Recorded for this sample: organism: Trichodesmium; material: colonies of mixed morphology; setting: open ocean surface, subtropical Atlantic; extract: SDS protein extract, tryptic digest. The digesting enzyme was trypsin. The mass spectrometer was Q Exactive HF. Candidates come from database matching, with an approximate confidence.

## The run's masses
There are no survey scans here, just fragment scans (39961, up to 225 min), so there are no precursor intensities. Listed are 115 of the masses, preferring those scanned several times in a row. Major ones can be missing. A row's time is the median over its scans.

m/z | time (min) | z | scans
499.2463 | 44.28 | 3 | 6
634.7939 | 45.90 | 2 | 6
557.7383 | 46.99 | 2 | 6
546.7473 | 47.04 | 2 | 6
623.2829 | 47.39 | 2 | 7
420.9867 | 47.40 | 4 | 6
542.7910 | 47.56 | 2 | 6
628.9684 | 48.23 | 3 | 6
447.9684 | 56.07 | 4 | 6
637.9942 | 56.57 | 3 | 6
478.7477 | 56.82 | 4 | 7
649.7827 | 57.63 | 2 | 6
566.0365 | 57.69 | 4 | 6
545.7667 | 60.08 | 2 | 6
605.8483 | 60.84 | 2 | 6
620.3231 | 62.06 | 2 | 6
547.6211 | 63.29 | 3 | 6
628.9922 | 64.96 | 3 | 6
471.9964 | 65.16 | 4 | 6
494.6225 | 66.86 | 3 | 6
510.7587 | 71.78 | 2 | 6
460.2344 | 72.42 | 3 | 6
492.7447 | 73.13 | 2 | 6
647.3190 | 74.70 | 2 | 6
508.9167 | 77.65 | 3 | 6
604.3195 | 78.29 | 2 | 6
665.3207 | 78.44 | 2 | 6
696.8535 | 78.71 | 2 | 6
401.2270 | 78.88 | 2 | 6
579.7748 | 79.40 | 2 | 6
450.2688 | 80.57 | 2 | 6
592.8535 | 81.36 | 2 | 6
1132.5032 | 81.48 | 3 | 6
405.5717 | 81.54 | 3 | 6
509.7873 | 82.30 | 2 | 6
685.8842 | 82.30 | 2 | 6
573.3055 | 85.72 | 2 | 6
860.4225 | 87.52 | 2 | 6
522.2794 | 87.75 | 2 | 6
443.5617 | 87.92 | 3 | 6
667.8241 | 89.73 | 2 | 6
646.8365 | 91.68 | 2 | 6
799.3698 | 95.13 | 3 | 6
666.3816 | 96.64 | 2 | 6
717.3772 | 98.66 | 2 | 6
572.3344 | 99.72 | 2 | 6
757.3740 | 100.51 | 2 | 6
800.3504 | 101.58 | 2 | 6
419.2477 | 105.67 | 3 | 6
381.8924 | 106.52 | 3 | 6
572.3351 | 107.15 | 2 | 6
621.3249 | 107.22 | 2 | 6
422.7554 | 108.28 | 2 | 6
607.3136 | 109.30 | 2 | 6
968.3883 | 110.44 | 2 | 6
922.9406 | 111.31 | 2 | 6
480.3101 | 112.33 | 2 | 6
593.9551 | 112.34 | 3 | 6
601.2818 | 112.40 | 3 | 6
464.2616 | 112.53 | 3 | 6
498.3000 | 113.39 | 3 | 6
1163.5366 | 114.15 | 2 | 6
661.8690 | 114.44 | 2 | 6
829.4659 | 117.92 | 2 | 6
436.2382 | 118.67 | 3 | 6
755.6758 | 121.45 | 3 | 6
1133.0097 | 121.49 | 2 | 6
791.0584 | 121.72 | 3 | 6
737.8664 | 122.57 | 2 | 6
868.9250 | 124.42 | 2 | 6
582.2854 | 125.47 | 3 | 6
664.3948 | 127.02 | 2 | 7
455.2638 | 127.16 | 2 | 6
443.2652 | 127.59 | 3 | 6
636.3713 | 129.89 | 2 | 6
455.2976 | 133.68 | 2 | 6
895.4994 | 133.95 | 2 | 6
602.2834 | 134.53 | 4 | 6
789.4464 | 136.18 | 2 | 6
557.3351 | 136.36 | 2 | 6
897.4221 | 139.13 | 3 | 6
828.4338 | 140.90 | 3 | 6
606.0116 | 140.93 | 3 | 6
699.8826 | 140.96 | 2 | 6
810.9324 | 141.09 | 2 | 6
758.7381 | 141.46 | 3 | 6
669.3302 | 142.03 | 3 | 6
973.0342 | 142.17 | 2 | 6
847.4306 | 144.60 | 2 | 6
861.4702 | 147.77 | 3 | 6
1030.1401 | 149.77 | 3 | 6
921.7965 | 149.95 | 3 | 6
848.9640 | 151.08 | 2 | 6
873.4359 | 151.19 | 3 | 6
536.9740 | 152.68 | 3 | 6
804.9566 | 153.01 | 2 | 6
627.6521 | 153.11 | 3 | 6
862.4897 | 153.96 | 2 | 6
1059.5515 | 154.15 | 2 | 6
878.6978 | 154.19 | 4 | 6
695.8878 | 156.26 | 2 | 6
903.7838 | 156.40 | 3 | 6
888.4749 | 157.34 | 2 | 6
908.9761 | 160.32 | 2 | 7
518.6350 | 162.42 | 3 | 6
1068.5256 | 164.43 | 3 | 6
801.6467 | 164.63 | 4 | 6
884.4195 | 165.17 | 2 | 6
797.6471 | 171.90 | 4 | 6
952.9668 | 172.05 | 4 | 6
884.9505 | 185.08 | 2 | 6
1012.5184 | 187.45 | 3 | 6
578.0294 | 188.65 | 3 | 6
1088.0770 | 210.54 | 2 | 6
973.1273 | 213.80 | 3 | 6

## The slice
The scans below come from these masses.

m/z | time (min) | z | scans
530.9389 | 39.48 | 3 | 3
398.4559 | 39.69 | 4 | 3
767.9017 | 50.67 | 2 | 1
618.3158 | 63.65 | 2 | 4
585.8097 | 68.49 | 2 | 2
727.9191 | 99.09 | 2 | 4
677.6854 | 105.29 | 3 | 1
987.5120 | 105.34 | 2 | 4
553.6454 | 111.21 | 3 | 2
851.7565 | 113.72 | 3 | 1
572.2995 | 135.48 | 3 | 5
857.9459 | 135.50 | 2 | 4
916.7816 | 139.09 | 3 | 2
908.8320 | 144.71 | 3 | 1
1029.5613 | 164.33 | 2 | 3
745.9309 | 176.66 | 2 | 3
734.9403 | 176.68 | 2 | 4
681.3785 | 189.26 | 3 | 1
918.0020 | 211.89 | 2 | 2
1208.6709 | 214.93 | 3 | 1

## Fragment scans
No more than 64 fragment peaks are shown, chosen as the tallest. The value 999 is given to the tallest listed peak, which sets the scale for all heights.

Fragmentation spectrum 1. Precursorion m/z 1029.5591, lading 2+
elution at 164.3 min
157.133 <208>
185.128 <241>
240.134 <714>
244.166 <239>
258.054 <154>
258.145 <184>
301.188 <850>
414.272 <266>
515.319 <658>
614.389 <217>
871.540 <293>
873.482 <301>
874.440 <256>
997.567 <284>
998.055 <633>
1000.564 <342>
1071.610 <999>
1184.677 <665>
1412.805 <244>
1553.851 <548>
Proposed sequence: ALEKGM(+15.99)DILAESVAVTLGPK
Certainty: very strong, 99%
Fragment annotation: 1071.610 y11 | 301.188 y3 | 240.134 internal EK-H2O | 1184.677 y12 | 515.319 y5 | 1000.564 y10 | 997.567 prec-CH4SO++ | 414.272 y4 | 874.440 b8 | 1412.805 y14 | 185.128 b2 | 244.166 y2 | 614.389 y6 | 157.133 a2 | 258.145 internal EK

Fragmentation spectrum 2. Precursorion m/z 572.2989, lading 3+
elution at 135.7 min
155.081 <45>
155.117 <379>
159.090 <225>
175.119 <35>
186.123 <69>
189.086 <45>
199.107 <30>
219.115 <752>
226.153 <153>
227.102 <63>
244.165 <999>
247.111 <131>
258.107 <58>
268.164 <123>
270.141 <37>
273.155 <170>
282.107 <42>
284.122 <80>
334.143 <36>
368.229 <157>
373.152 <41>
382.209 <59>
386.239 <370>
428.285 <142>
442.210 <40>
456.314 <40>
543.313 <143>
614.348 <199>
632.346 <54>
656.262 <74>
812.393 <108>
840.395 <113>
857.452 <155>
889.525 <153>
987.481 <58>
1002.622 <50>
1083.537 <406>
Proposed sequence: M(+15.99)VSGKLPEGWADALPK
Certainty: very strong, 99%
Fragment annotation: 244.165 y2 | 219.115 a2 | 1083.537 y10 | 386.239 internal SGKL | 159.090 immonium W | 614.348 y6 | 273.155 internal SGK | 857.452 y8 | 226.153 y2-H2O | 543.313 y5 | 428.285 y4 | 247.111 b2 | 284.122 internal PEG | 656.262 internal PEGWAD | 186.123 internal GK | 227.102 internal PE | 258.107 internal ADA | 632.346 b6 | 373.152 b4-H2O | 334.143 b3 | 199.107 internal PE-CO

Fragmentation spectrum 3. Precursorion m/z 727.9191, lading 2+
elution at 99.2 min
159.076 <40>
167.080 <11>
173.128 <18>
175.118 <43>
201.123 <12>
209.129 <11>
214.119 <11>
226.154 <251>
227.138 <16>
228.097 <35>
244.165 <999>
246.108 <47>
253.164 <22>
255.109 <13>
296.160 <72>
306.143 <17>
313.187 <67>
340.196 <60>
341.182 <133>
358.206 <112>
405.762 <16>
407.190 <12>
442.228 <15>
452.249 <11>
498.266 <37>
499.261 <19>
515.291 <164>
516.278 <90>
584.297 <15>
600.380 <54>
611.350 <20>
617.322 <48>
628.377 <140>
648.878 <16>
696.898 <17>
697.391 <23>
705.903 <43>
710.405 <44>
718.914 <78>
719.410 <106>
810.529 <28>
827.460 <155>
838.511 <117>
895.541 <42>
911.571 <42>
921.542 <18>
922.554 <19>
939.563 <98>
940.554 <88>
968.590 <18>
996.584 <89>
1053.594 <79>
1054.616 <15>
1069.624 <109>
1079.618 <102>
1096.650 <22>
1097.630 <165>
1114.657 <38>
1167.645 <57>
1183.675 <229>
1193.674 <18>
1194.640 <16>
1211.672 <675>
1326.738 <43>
Proposed sequence: SASVR(+14.02)IPLTGTNPK
Certainty: strong, 85%
Other possibilities: none of these (very weak, 15%)
Fragment annotation: 244.165 y2 | 1211.672 b12 | 226.154 y2-H2O | 1183.675 a12 | 1097.630 b11 | 515.291 b5 | 827.460 y8 | 628.377 b6 | 341.182 y3-NH3 | 838.511 b8 | 358.206 y3 | 719.410 prec-NH3++ | 1079.618 b11-H2O | 939.563 b9 | 516.278 y5 | 996.584 b10 | 940.554 y9 | 718.914 prec-H2O++ | 340.196 y3-H2O | 600.380 a6 | 617.322 y6 | 246.108 b3 | 911.571 a9 | 159.076 b2 | 498.266 b5-NH3 | 228.097 b3-H2O | 611.350 b6-NH3 | 922.554 b9-H2O isotope | 968.590 a10 | 921.542 b9-H2O | 1193.674 b12-H2O | 227.138 y2-NH3 | 1194.640 b12-NH3 | 648.878 y12++ | 442.228 y4-NH3

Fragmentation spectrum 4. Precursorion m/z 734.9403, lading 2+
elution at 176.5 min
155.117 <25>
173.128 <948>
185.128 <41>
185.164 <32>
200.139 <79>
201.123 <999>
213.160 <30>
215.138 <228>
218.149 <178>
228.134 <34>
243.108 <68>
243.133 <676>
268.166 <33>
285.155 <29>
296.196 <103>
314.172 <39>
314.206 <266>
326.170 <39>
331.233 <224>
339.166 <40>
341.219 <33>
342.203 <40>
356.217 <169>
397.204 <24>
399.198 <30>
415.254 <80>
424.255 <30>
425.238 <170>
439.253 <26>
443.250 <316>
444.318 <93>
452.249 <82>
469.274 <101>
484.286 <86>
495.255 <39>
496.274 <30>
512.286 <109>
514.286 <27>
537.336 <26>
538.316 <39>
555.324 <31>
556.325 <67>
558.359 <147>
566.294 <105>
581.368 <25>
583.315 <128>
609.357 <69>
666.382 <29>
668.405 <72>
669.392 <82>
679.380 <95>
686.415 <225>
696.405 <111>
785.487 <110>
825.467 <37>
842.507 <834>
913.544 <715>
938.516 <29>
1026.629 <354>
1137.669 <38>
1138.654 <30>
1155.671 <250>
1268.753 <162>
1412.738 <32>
Proposed sequence: TVLELAGVQNILAK
Certainty: very strong, 99%
Fragment annotation: 201.123 b2 | 173.128 a2 | 842.507 y8 | 913.544 y9 | 243.133 internal LE | 1026.629 y10 | 443.250 b4 | 314.206 b3 | 1155.671 y11 | 215.138 internal LE-CO | 686.415 y6 | 331.233 y3 | 218.149 y2 | 425.238 b4-H2O | 356.217 internal LEL | 1268.753 y12 | 558.359 y5 | 785.487 y7 | 296.196 b3-H2O | 469.274 internal QNIL | 444.318 y4 | 669.392 y6-NH3 | 415.254 a4 | 200.139 y2-H2O | 609.357 b6-H2O | 243.108 internal QN | 185.128 internal LA | 342.203 internal VLE | 314.172 internal ELA | 1137.669 y11-H2O | 228.134 internal VQ | 341.219 internal NIL | 185.164 internal VL-CO | 399.198 internal GVQN | 213.160 internal VL | 1138.654 b11 | 666.382 b7-H2O | 285.155 internal GVQ

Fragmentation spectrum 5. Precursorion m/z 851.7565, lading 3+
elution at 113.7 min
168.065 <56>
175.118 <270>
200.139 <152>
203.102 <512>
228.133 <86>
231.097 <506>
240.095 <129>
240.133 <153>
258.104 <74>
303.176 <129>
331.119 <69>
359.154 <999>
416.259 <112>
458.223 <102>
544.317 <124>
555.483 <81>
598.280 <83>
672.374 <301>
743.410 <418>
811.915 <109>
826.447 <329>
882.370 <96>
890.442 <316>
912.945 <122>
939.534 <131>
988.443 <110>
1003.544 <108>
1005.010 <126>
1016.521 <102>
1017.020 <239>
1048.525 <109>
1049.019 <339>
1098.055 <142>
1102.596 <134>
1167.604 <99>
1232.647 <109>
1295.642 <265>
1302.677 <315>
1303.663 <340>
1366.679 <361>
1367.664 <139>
Proposed sequence: TEQVSALSDQKAEYLM(+15.99)AQQLQR
Certainty: very strong, 99%
Fragment annotation: 359.154 b3 | 203.102 a2 | 231.097 b2 | 743.410 y6 | 1366.679 y11 | 826.447 y7-CH4SO | 890.442 y7 | 1302.677 y11-CH4SO | 672.374 y5 | 175.118 y1 | 1295.642 y10 | 1017.020 y18-CH4SO++ isotope | 200.139 internal KA | 1098.055 y19++ | 1102.596 y9-CH4SO | 939.534 y8-CH4SO | 303.176 y2 | 1005.010 y17++ | 544.317 y4 | 912.945 y15++ | 416.259 y3 | 811.915 y13++ | 1048.525 y18++ | 1003.544 y8 | 1016.521 y18-CH4SO++ | 458.223 b4 | 228.133 internal QV | 598.280 b6-H2O

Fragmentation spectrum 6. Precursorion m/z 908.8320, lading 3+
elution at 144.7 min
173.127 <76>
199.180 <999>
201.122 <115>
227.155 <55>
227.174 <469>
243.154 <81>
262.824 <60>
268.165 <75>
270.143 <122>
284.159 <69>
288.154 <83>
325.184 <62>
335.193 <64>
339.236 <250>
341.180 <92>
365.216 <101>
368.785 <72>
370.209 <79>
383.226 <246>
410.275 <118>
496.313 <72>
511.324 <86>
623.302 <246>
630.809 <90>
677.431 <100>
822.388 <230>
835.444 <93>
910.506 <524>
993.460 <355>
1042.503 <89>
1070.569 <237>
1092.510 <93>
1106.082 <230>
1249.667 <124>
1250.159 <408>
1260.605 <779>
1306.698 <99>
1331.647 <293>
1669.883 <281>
Proposed sequence: LISSLAANLATPIKAPAVGNGAASSNTSK
Certainty: strong, 90%
Fragment annotation: 199.180 a2 | 1260.605 y14 | 227.174 b2 | 993.460 y11 | 1331.647 y15 | 1669.883 y18 | 339.236 internal PIK | 383.226 b4-H2O | 623.302 y6 | 1070.569 y23++ | 1106.082 y24++ | 822.388 y9 | 1249.667 y27++ | 270.143 internal ATP | 410.275 internal PIKA | 201.122 internal IS | 835.444 y18++ | 1092.510 y12 | 630.809 y14++ | 288.154 internal ISS | 370.209 internal LAAN | 173.127 internal IS-CO | 268.165 internal PAV | 496.313 b5-H2O | 335.193 y3 | 325.184 internal PAVG

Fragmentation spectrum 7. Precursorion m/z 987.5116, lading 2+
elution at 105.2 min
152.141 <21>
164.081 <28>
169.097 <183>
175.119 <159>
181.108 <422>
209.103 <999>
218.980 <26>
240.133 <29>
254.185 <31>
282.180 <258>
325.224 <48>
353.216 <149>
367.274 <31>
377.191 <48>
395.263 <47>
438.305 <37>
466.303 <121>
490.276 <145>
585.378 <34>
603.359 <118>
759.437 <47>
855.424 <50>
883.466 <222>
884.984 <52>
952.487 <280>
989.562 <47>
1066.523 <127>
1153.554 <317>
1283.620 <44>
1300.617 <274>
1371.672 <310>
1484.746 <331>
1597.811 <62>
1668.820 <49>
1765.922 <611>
Proposed sequence: HAPAILAFSNPSTNSYKR
Certainty: very strong, 99%
Fragment annotation: 209.103 b2 | 1765.922 y16 | 181.108 a2 | 1484.746 y13 | 1153.554 y10 | 1371.672 y12 | 952.487 y8 | 1300.617 y11 | 282.180 internal PAI | 883.466 y16++ | 169.097 internal AP | 175.119 y1 | 353.216 internal APAI | 490.276 b5 | 1066.523 y9 | 466.303 internal PAILA | 603.359 b6 | 1597.811 y14 | 855.424 y7 | 377.191 b4 | 395.263 internal PAIL | 240.133 internal APA

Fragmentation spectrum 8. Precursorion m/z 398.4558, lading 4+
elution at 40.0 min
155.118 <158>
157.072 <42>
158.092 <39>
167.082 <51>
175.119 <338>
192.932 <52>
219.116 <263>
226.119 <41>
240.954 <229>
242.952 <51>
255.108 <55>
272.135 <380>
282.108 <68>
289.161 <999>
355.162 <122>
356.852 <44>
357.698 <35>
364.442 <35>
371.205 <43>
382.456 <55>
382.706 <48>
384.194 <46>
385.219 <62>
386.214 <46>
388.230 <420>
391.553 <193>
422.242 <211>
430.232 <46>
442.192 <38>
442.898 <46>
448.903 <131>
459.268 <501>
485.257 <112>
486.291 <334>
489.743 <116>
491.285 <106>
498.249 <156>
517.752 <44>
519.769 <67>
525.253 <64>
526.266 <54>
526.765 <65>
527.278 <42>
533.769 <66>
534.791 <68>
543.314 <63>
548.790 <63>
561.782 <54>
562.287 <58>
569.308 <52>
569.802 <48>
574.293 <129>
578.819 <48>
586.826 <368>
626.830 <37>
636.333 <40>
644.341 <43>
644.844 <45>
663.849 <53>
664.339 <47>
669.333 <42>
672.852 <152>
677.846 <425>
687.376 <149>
Proposed sequence: M(+15.99)VGDSNKRLDAVNR
Certainty: very strong, 99%
Fragment annotation: 289.161 y2 | 459.268 y4 | 388.230 y3 | 272.135 y2-NH3 | 586.826 y10++ | 175.119 y1 | 486.291 y8++ | 219.116 a2 | 422.242 y7++ | 391.553 y10+++ | 672.852 y12++ | 687.376 y6 | 448.903 y12+++ | 574.293 y5 | 355.162 b4-CH4SO | 543.314 y9++ | 385.219 internal RLD | 382.456 prec-CH4SO++++ | 663.849 y12-H2O++ | 382.706 prec-CH4SO++++ isotope | 664.339 y12-NH3++ | 644.844 y11++ isotope | 644.341 y11++ | 371.205 y3-NH3 | 158.092 y1-NH3 | 442.192 b5-CH4SO

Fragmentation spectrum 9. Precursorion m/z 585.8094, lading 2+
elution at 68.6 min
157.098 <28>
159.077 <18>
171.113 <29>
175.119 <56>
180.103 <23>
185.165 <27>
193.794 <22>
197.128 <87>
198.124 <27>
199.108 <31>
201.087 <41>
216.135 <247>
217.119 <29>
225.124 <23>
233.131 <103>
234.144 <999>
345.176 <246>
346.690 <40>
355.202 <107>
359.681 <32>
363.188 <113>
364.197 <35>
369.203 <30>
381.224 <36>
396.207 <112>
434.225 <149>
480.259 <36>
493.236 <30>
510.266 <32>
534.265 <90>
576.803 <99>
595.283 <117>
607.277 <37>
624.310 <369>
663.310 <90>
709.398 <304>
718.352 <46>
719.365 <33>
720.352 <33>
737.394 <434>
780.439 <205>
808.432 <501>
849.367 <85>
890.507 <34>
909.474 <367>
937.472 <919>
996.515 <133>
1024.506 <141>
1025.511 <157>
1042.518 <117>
Proposed sequence: (-17.03)-QLRENIAESK
Certainty: very strong, 99%
Fragment annotation: 234.144 y2 | 937.472 b8 | 808.432 b7 | 737.394 b6 | 624.310 b5 | 909.474 a8 | 709.398 a6 | 216.135 y2-H2O | 345.176 y3-H2O | 780.439 a7 | 1025.511 b9 isotope | 434.225 y4 | 1024.506 b9 | 996.515 a9 | 363.188 y3 | 396.207 b7-NH3++ | 576.803 prec-H2O++ | 197.128 a2 | 201.087 internal AE | 607.277 b5-NH3 | 381.224 b3 | 364.197 b3-NH3 | 510.266 b4 | 493.236 b4-NH3 | 369.203 b6++ | 217.119 y2-NH3 | 225.124 b2

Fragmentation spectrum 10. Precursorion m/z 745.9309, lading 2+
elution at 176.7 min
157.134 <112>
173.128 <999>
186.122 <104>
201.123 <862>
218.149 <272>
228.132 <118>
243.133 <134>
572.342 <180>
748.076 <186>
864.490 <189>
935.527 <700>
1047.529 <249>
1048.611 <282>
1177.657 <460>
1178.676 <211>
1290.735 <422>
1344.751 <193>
Proposed sequence: no peptide assigned

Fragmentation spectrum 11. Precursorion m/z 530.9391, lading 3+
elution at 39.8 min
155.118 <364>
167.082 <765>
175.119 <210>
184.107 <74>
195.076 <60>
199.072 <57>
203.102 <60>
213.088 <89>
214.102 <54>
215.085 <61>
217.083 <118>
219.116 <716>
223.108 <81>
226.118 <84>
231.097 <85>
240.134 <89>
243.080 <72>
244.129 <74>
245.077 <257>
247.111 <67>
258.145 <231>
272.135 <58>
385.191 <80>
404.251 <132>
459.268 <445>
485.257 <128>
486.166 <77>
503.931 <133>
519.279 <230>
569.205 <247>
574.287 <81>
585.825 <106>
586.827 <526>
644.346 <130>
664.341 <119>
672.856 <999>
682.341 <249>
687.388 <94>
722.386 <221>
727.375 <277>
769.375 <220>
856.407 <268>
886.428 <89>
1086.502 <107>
The same neutral mass as scan 8, at another charge and at about the same time. The peaks in common include that scan's y1, y4, y5, y6, y10++, y11++ and y12++.
Proposed sequence: M(+15.99)VGDSNKRLDAVNR
Certainty: very strong, 99%
Fragment annotation: 672.856 y12++ | 219.116 a2 | 586.827 y10++ | 459.268 y4 | 722.386 y13++ | 175.119 y1 | 644.346 y11++ | 664.341 y12-NH3++ | 687.388 y6 | 886.428 b8-H2O | 240.134 b3-CH4SO | 574.287 y5 | 247.111 b2 | 272.135 y2-NH3

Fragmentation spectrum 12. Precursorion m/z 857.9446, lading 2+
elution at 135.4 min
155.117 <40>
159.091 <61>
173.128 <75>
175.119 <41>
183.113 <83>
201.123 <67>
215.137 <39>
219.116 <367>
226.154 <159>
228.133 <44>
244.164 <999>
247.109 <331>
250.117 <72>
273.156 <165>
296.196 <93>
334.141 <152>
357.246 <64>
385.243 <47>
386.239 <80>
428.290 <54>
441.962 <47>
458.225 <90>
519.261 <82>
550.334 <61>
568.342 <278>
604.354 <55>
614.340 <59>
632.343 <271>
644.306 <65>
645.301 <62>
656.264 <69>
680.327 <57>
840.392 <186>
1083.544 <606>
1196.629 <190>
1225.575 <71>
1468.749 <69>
The same neutral mass as scan 2, at another charge and at about the same time. The peaks in common include scan 2's b2, b3, b6, y2, y4, y6 and y10.
Proposed sequence: M(+15.99)VSGKLPEGWADALPK
Certainty: very strong, 99%
Fragment annotation: 244.164 y2 | 1083.544 y10 | 219.116 a2 | 247.109 b2 | 568.342 b6-CH4SO | 632.343 b6 | 1196.629 y11 | 273.156 internal SGK | 226.154 y2-H2O | 334.141 b3 | 458.225 b9++ | 183.113 b2-CH4SO | 519.261 b5 | 386.239 internal SGKL | 656.264 internal PEGWAD | 644.306 b12++ | 357.246 y3 | 159.091 immonium W | 614.340 y6 | 428.290 y4

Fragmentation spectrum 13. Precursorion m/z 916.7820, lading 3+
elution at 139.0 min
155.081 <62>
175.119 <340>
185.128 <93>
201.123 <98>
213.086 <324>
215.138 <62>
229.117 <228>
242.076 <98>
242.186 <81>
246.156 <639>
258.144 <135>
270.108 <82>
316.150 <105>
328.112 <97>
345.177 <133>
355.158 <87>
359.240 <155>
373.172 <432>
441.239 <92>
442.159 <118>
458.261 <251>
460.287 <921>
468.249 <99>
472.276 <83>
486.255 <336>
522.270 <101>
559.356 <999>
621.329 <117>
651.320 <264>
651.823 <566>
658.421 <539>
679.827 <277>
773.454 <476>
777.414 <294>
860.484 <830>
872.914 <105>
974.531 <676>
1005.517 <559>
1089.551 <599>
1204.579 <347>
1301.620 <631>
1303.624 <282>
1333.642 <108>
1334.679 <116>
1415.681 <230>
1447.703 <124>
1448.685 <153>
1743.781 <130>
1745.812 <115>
Proposed sequence: IDSGLLKYDPSGSGGPDDNSDVVTIAR
Certainty: very strong, 99%
Fragment annotation: 559.356 y5 | 460.287 y4 | 860.484 y8 | 974.531 y9 | 246.156 y2 | 1301.620 y12 | 1089.551 y10 | 1005.517 b9 | 658.421 y6 | 773.454 y7 | 373.172 b4 | 1204.579 y11 | 175.119 y1 | 486.255 b5 | 213.086 internal DP | 679.827 y13++ | 651.320 y12++ | 458.261 a5 | 1415.681 y14 | 229.117 b2 | 359.240 y3 | 258.144 internal SGL | 345.177 a4 | 1447.703 b15 | 442.159 internal PDDN | 316.150 b3 | 468.249 b5-H2O | 201.123 a2 | 328.112 internal PDD | 185.128 internal IA | 355.158 b4-H2O | 270.108 internal GPD | 242.186 internal LK | 155.081 internal GP | 215.138 internal TI

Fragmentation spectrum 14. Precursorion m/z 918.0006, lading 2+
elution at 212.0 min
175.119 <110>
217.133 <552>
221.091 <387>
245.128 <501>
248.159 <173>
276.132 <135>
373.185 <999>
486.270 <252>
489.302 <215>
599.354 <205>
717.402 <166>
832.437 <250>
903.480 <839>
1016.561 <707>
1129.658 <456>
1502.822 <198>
Proposed sequence: no reliable match

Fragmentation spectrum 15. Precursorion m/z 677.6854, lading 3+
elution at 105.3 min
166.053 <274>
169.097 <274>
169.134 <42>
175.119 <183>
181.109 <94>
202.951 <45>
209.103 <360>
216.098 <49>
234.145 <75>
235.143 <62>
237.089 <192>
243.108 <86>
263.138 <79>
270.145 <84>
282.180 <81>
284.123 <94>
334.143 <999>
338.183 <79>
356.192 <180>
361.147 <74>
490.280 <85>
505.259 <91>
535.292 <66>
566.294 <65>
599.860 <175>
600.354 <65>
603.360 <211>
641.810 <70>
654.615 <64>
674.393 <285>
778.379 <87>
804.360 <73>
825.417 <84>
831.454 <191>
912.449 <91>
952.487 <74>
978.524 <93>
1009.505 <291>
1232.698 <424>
Proposed sequence: HAPAILAFSNPSTNSYK(+57.02)R
Certainty: very weak, 35%
Other possibilities: none of these (moderate, 65%)
Fragment annotation: 209.103 b2 | 1009.505 y8 | 674.393 b7 | 603.360 b6 | 175.119 y1 | 181.109 a2 | 505.259 y8++ | 912.449 y7 | 490.280 b5 | 825.417 y6 | 282.180 internal PAI

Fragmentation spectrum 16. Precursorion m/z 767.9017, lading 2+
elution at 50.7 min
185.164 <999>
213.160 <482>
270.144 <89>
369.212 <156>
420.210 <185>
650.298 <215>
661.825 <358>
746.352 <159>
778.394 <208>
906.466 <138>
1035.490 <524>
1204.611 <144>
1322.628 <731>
Proposed sequence: VISSIEQKTEGSEK
Certainty: strong, 90%
Fragment annotation: 185.164 a2 | 1322.628 y12 | 1035.490 y9 | 213.160 b2 | 661.825 y12++ | 650.298 y6 | 778.394 y7 | 420.210 y4 | 369.212 b4-H2O | 906.466 y8

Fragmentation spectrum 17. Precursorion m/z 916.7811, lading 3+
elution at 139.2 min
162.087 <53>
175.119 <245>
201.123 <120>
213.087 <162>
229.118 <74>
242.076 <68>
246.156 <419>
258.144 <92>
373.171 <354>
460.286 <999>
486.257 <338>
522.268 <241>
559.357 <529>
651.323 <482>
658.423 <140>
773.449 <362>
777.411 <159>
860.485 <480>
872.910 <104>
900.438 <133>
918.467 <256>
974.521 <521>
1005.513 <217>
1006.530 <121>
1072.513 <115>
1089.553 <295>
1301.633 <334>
Same precursor as scan 13 and at about the same time. Shared peaks include that scan's y5, y6, y7, y8, y9, y10, y12 and y12++.
Proposed sequence: IDSGLLKYDPSGSGGPDDNSDVVTIAR
Certainty: very strong, 99%
Fragment annotation: 460.286 y4 | 559.357 y5 | 974.521 y9 | 651.323 y12++ | 860.485 y8 | 246.156 y2 | 773.449 y7 | 373.171 b4 | 486.257 b5 | 1301.633 y12 | 1089.553 y10 | 175.119 y1 | 1005.513 b9 | 213.087 internal DP | 658.423 y6 | 201.123 a2 | 1072.513 y10-NH3 | 258.144 internal SGL | 229.118 b2

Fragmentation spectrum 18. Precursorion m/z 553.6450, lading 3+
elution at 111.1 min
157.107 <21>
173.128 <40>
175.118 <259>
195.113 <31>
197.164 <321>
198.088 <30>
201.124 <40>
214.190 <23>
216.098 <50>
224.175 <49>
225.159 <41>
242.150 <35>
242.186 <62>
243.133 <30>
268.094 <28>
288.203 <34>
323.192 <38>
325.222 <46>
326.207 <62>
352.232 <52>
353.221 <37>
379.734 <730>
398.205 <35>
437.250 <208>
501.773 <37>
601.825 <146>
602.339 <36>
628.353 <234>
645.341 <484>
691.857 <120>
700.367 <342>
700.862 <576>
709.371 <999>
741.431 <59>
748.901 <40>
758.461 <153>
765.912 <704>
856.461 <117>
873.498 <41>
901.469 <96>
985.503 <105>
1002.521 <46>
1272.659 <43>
Proposed sequence: KIQSSLEDISNRLR
Certainty: very strong, 99%
Fragment annotation: 709.371 y12++ | 379.734 y6++ | 765.912 y13++ | 700.862 y12-NH3++ | 645.341 y11++ | 700.367 y12-H2O++ | 175.118 y1 | 628.353 y5-NH3 | 437.250 y7++ | 758.461 y6 | 601.825 y10++ | 856.461 y7-NH3 | 985.503 y8-NH3 | 901.469 b8 | 242.186 b2 | 741.431 y6-NH3 | 352.232 b3-H2O | 216.098 internal QS | 224.175 b2-H2O | 1002.521 y8 | 1272.659 y11-NH3 | 873.498 y7 | 225.159 b2-NH3 | 173.128 internal SL-CO | 201.124 internal SL | 323.192 y5++ | 501.773 y8++ | 353.221 b3-NH3 | 242.150 internal IQ | 288.203 y2 | 243.133 internal LE | 198.088 internal QS-H2O | 214.190 a2 | 157.107 y1-H2O

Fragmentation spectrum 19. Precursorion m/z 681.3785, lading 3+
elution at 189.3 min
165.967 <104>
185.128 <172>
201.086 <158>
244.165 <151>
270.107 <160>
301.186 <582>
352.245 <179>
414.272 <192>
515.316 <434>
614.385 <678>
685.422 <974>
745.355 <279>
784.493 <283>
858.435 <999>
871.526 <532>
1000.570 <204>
Relative to scan 1, the neutral mass is about 15.99 Da lighter. Shared peaks include scan 1's b2, y2, y3, y4, y5, y6 and y10. Shifted by that mass: that scan's b8 to 858.435.
Proposed sequence: ALEKGMDILAESVAVTLGPK
Certainty: very strong, 99%
Fragment annotation: 858.435 b8 | 685.422 y7 | 614.385 y6 | 301.186 y3 | 871.526 y9 | 515.316 y5 | 784.493 y8 | 745.355 b7 | 1000.570 y10 | 414.272 y4 | 185.128 b2 | 201.086 internal AE | 244.165 y2

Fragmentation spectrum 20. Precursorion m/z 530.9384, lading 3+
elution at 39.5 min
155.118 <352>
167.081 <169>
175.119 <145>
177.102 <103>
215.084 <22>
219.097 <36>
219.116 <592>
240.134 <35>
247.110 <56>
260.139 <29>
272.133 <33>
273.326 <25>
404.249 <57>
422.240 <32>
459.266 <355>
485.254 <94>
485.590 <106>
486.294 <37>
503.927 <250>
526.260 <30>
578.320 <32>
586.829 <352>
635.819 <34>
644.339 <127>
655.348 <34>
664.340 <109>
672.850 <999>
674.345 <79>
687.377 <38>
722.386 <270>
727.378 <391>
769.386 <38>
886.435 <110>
Same neutral mass as scan 8, in a different charge state and at about the same time. Shared peaks include that scan's y1, y4, y6, y7++, y8++, y10++, y11++ and y12++.
Proposed sequence: M(+15.99)VGDSNKRLDAVNR
Certainty: very strong, 99%
Fragment annotation: 672.850 y12++ | 219.116 a2 | 459.266 y4 | 586.829 y10++ | 722.386 y13++ | 175.119 y1 | 644.339 y11++ | 664.340 y12-NH3++ | 247.110 b2 | 687.377 y6 | 486.294 y8++ | 240.134 b3-CH4SO | 272.133 y2-NH3 | 422.240 y7++

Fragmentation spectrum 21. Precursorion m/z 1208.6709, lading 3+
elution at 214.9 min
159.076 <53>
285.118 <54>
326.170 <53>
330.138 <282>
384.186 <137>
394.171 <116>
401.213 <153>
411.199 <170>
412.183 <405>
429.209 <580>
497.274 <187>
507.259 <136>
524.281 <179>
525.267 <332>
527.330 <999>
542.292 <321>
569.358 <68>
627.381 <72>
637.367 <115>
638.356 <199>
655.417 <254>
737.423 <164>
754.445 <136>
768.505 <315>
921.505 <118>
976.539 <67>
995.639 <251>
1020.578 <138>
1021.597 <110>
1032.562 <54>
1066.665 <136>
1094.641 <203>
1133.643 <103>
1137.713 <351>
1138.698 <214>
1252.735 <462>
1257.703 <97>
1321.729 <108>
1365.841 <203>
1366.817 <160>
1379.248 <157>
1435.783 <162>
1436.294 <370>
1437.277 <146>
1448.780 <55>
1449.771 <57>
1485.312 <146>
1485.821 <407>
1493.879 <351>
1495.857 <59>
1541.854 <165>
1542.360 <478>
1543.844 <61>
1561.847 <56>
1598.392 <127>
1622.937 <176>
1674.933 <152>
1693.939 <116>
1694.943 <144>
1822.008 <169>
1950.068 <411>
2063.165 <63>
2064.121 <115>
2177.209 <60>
Proposed sequence: SAGNVILVIDEVHTLIGAGAAEGAIDAANILKPALAR
Certainty: very strong, 99%
Fragment annotation: 527.330 y5 | 429.209 b5 | 1542.360 y31++ isotope | 1252.735 y12 | 1950.068 y21 | 1485.821 b31++ isotope | 412.183 b5-NH3 | 1436.294 y29++ isotope | 1137.713 y11 | 1493.879 y15 | 525.267 b6-NH3 | 542.292 b6 | 768.505 y7 | 330.138 b4 | 655.417 y6 | 995.639 y9 | 1365.841 y13 | 638.356 b7-NH3 | 524.281 b6-H2O | 1622.937 y16 | 411.199 b5-H2O | 1822.008 y19 | 1541.854 y31++ | 737.423 b8-NH3 | 1435.783 y29++ | 1379.248 y28++ | 401.213 a5 | 1674.933 b16 | 1485.312 b31++ | 1694.943 y17 isotope | 754.445 b8 | 1066.665 y10 | 1598.392 y32++ | 921.505 b19-H2O++ | 1693.939 y17 | 637.367 b7-H2O | 1321.729 y27++ | 569.358 y11++ | 2063.165 y22 | 1543.844 b15-H2O | 1449.771 b14 isotope | 1561.847 b15 | 1448.780 b14 | 159.076 b2

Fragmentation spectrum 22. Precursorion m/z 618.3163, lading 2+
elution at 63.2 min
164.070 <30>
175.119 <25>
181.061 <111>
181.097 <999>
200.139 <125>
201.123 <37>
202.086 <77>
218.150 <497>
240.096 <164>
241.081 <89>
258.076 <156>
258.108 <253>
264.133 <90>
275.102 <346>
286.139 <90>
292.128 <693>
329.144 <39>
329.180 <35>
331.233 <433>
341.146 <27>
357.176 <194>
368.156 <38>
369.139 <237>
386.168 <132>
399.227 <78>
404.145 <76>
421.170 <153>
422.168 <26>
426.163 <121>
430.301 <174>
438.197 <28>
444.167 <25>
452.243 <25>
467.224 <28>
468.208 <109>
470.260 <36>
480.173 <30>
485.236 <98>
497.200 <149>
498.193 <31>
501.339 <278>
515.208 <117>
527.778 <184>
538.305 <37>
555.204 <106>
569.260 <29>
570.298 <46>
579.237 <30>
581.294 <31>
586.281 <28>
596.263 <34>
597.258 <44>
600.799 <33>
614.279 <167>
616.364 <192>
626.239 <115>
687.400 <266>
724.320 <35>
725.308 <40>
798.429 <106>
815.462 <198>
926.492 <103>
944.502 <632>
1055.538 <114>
Proposed sequence: YQEQADAVIAK
Certainty: very strong, 99%
Fragment annotation: 292.128 b2 | 944.502 y9 | 218.150 y2 | 331.233 y3 | 275.102 b2-NH3 | 501.339 y5 | 687.400 y7 | 258.108 internal QE | 815.462 y8 | 357.176 internal ADAV | 616.364 y6 | 527.778 y10-H2O++ | 430.301 y4 | 240.096 internal QE-H2O | 421.170 b3 | 386.168 internal QEQ | 200.139 y2-H2O | 1055.538 y10-NH3 | 798.429 y8-NH3 | 926.492 y9-H2O | 264.133 a2 | 286.139 internal DAV | 399.227 y8-H2O++ | 404.145 b3-NH3 | 329.144 internal EQA | 368.156 internal QEQ-H2O | 201.123 y2-NH3

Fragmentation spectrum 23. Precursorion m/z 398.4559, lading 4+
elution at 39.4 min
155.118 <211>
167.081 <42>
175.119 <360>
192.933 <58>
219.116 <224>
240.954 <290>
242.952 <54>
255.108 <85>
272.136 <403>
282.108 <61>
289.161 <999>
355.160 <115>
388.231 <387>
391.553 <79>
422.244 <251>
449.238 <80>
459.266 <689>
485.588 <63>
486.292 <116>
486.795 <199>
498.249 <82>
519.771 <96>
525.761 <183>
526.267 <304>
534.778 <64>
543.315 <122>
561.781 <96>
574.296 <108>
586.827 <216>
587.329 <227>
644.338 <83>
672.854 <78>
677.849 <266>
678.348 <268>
Same precursor as scan 8. Shared peaks include that scan's y5, y7++, y8++, y9++, y10++, y10+++, y11++ and y12++.
Proposed sequence: M(+15.99)VGDSNKRLDAVNR
Certainty: very strong, 99%
Fragment annotation: 289.161 y2 | 459.266 y4 | 272.136 y2-NH3 | 388.231 y3 | 175.119 y1 | 422.244 y7++ | 587.329 y10++ isotope | 219.116 a2 | 586.827 y10++ | 543.315 y9++ | 486.292 y8++ | 355.160 b4-CH4SO | 574.296 y5 | 644.338 y11++ | 391.553 y10+++ | 672.854 y12++

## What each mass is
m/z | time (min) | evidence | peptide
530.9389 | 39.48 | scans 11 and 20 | M(+15.99)VGDSNKRLDAVNR
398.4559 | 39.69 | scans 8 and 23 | M(+15.99)VGDSNKRLDAVNR
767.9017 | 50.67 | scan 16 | VISSIEQKTEGSEK
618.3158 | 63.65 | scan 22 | YQEQADAVIAK
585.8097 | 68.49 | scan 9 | (-17.03)-QLRENIAESK
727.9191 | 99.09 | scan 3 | SASVR(+14.02)IPLTGTNPK
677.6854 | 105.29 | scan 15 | HAPAILAFSNPSTNSYK(+57.02)R (only a guess)
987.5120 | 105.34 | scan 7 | HAPAILAFSNPSTNSYKR
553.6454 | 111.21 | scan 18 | KIQSSLEDISNRLR
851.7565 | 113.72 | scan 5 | TEQVSALSDQKAEYLM(+15.99)AQQLQR
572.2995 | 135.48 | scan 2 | M(+15.99)VSGKLPEGWADALPK
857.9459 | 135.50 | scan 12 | M(+15.99)VSGKLPEGWADALPK
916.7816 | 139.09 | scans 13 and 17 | IDSGLLKYDPSGSGGPDDNSDVVTIAR
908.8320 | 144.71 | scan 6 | LISSLAANLATPIKAPAVGNGAASSNTSK
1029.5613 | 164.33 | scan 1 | ALEKGM(+15.99)DILAESVAVTLGPK
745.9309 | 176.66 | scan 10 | unlabelled
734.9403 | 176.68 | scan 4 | TVLELAGVQNILAK
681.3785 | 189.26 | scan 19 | ALEKGMDILAESVAVTLGPK
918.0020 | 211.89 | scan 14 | unlabelled
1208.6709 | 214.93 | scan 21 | SAGNVILVIDEVHTLIGAGAAEGAIDAANILKPALAR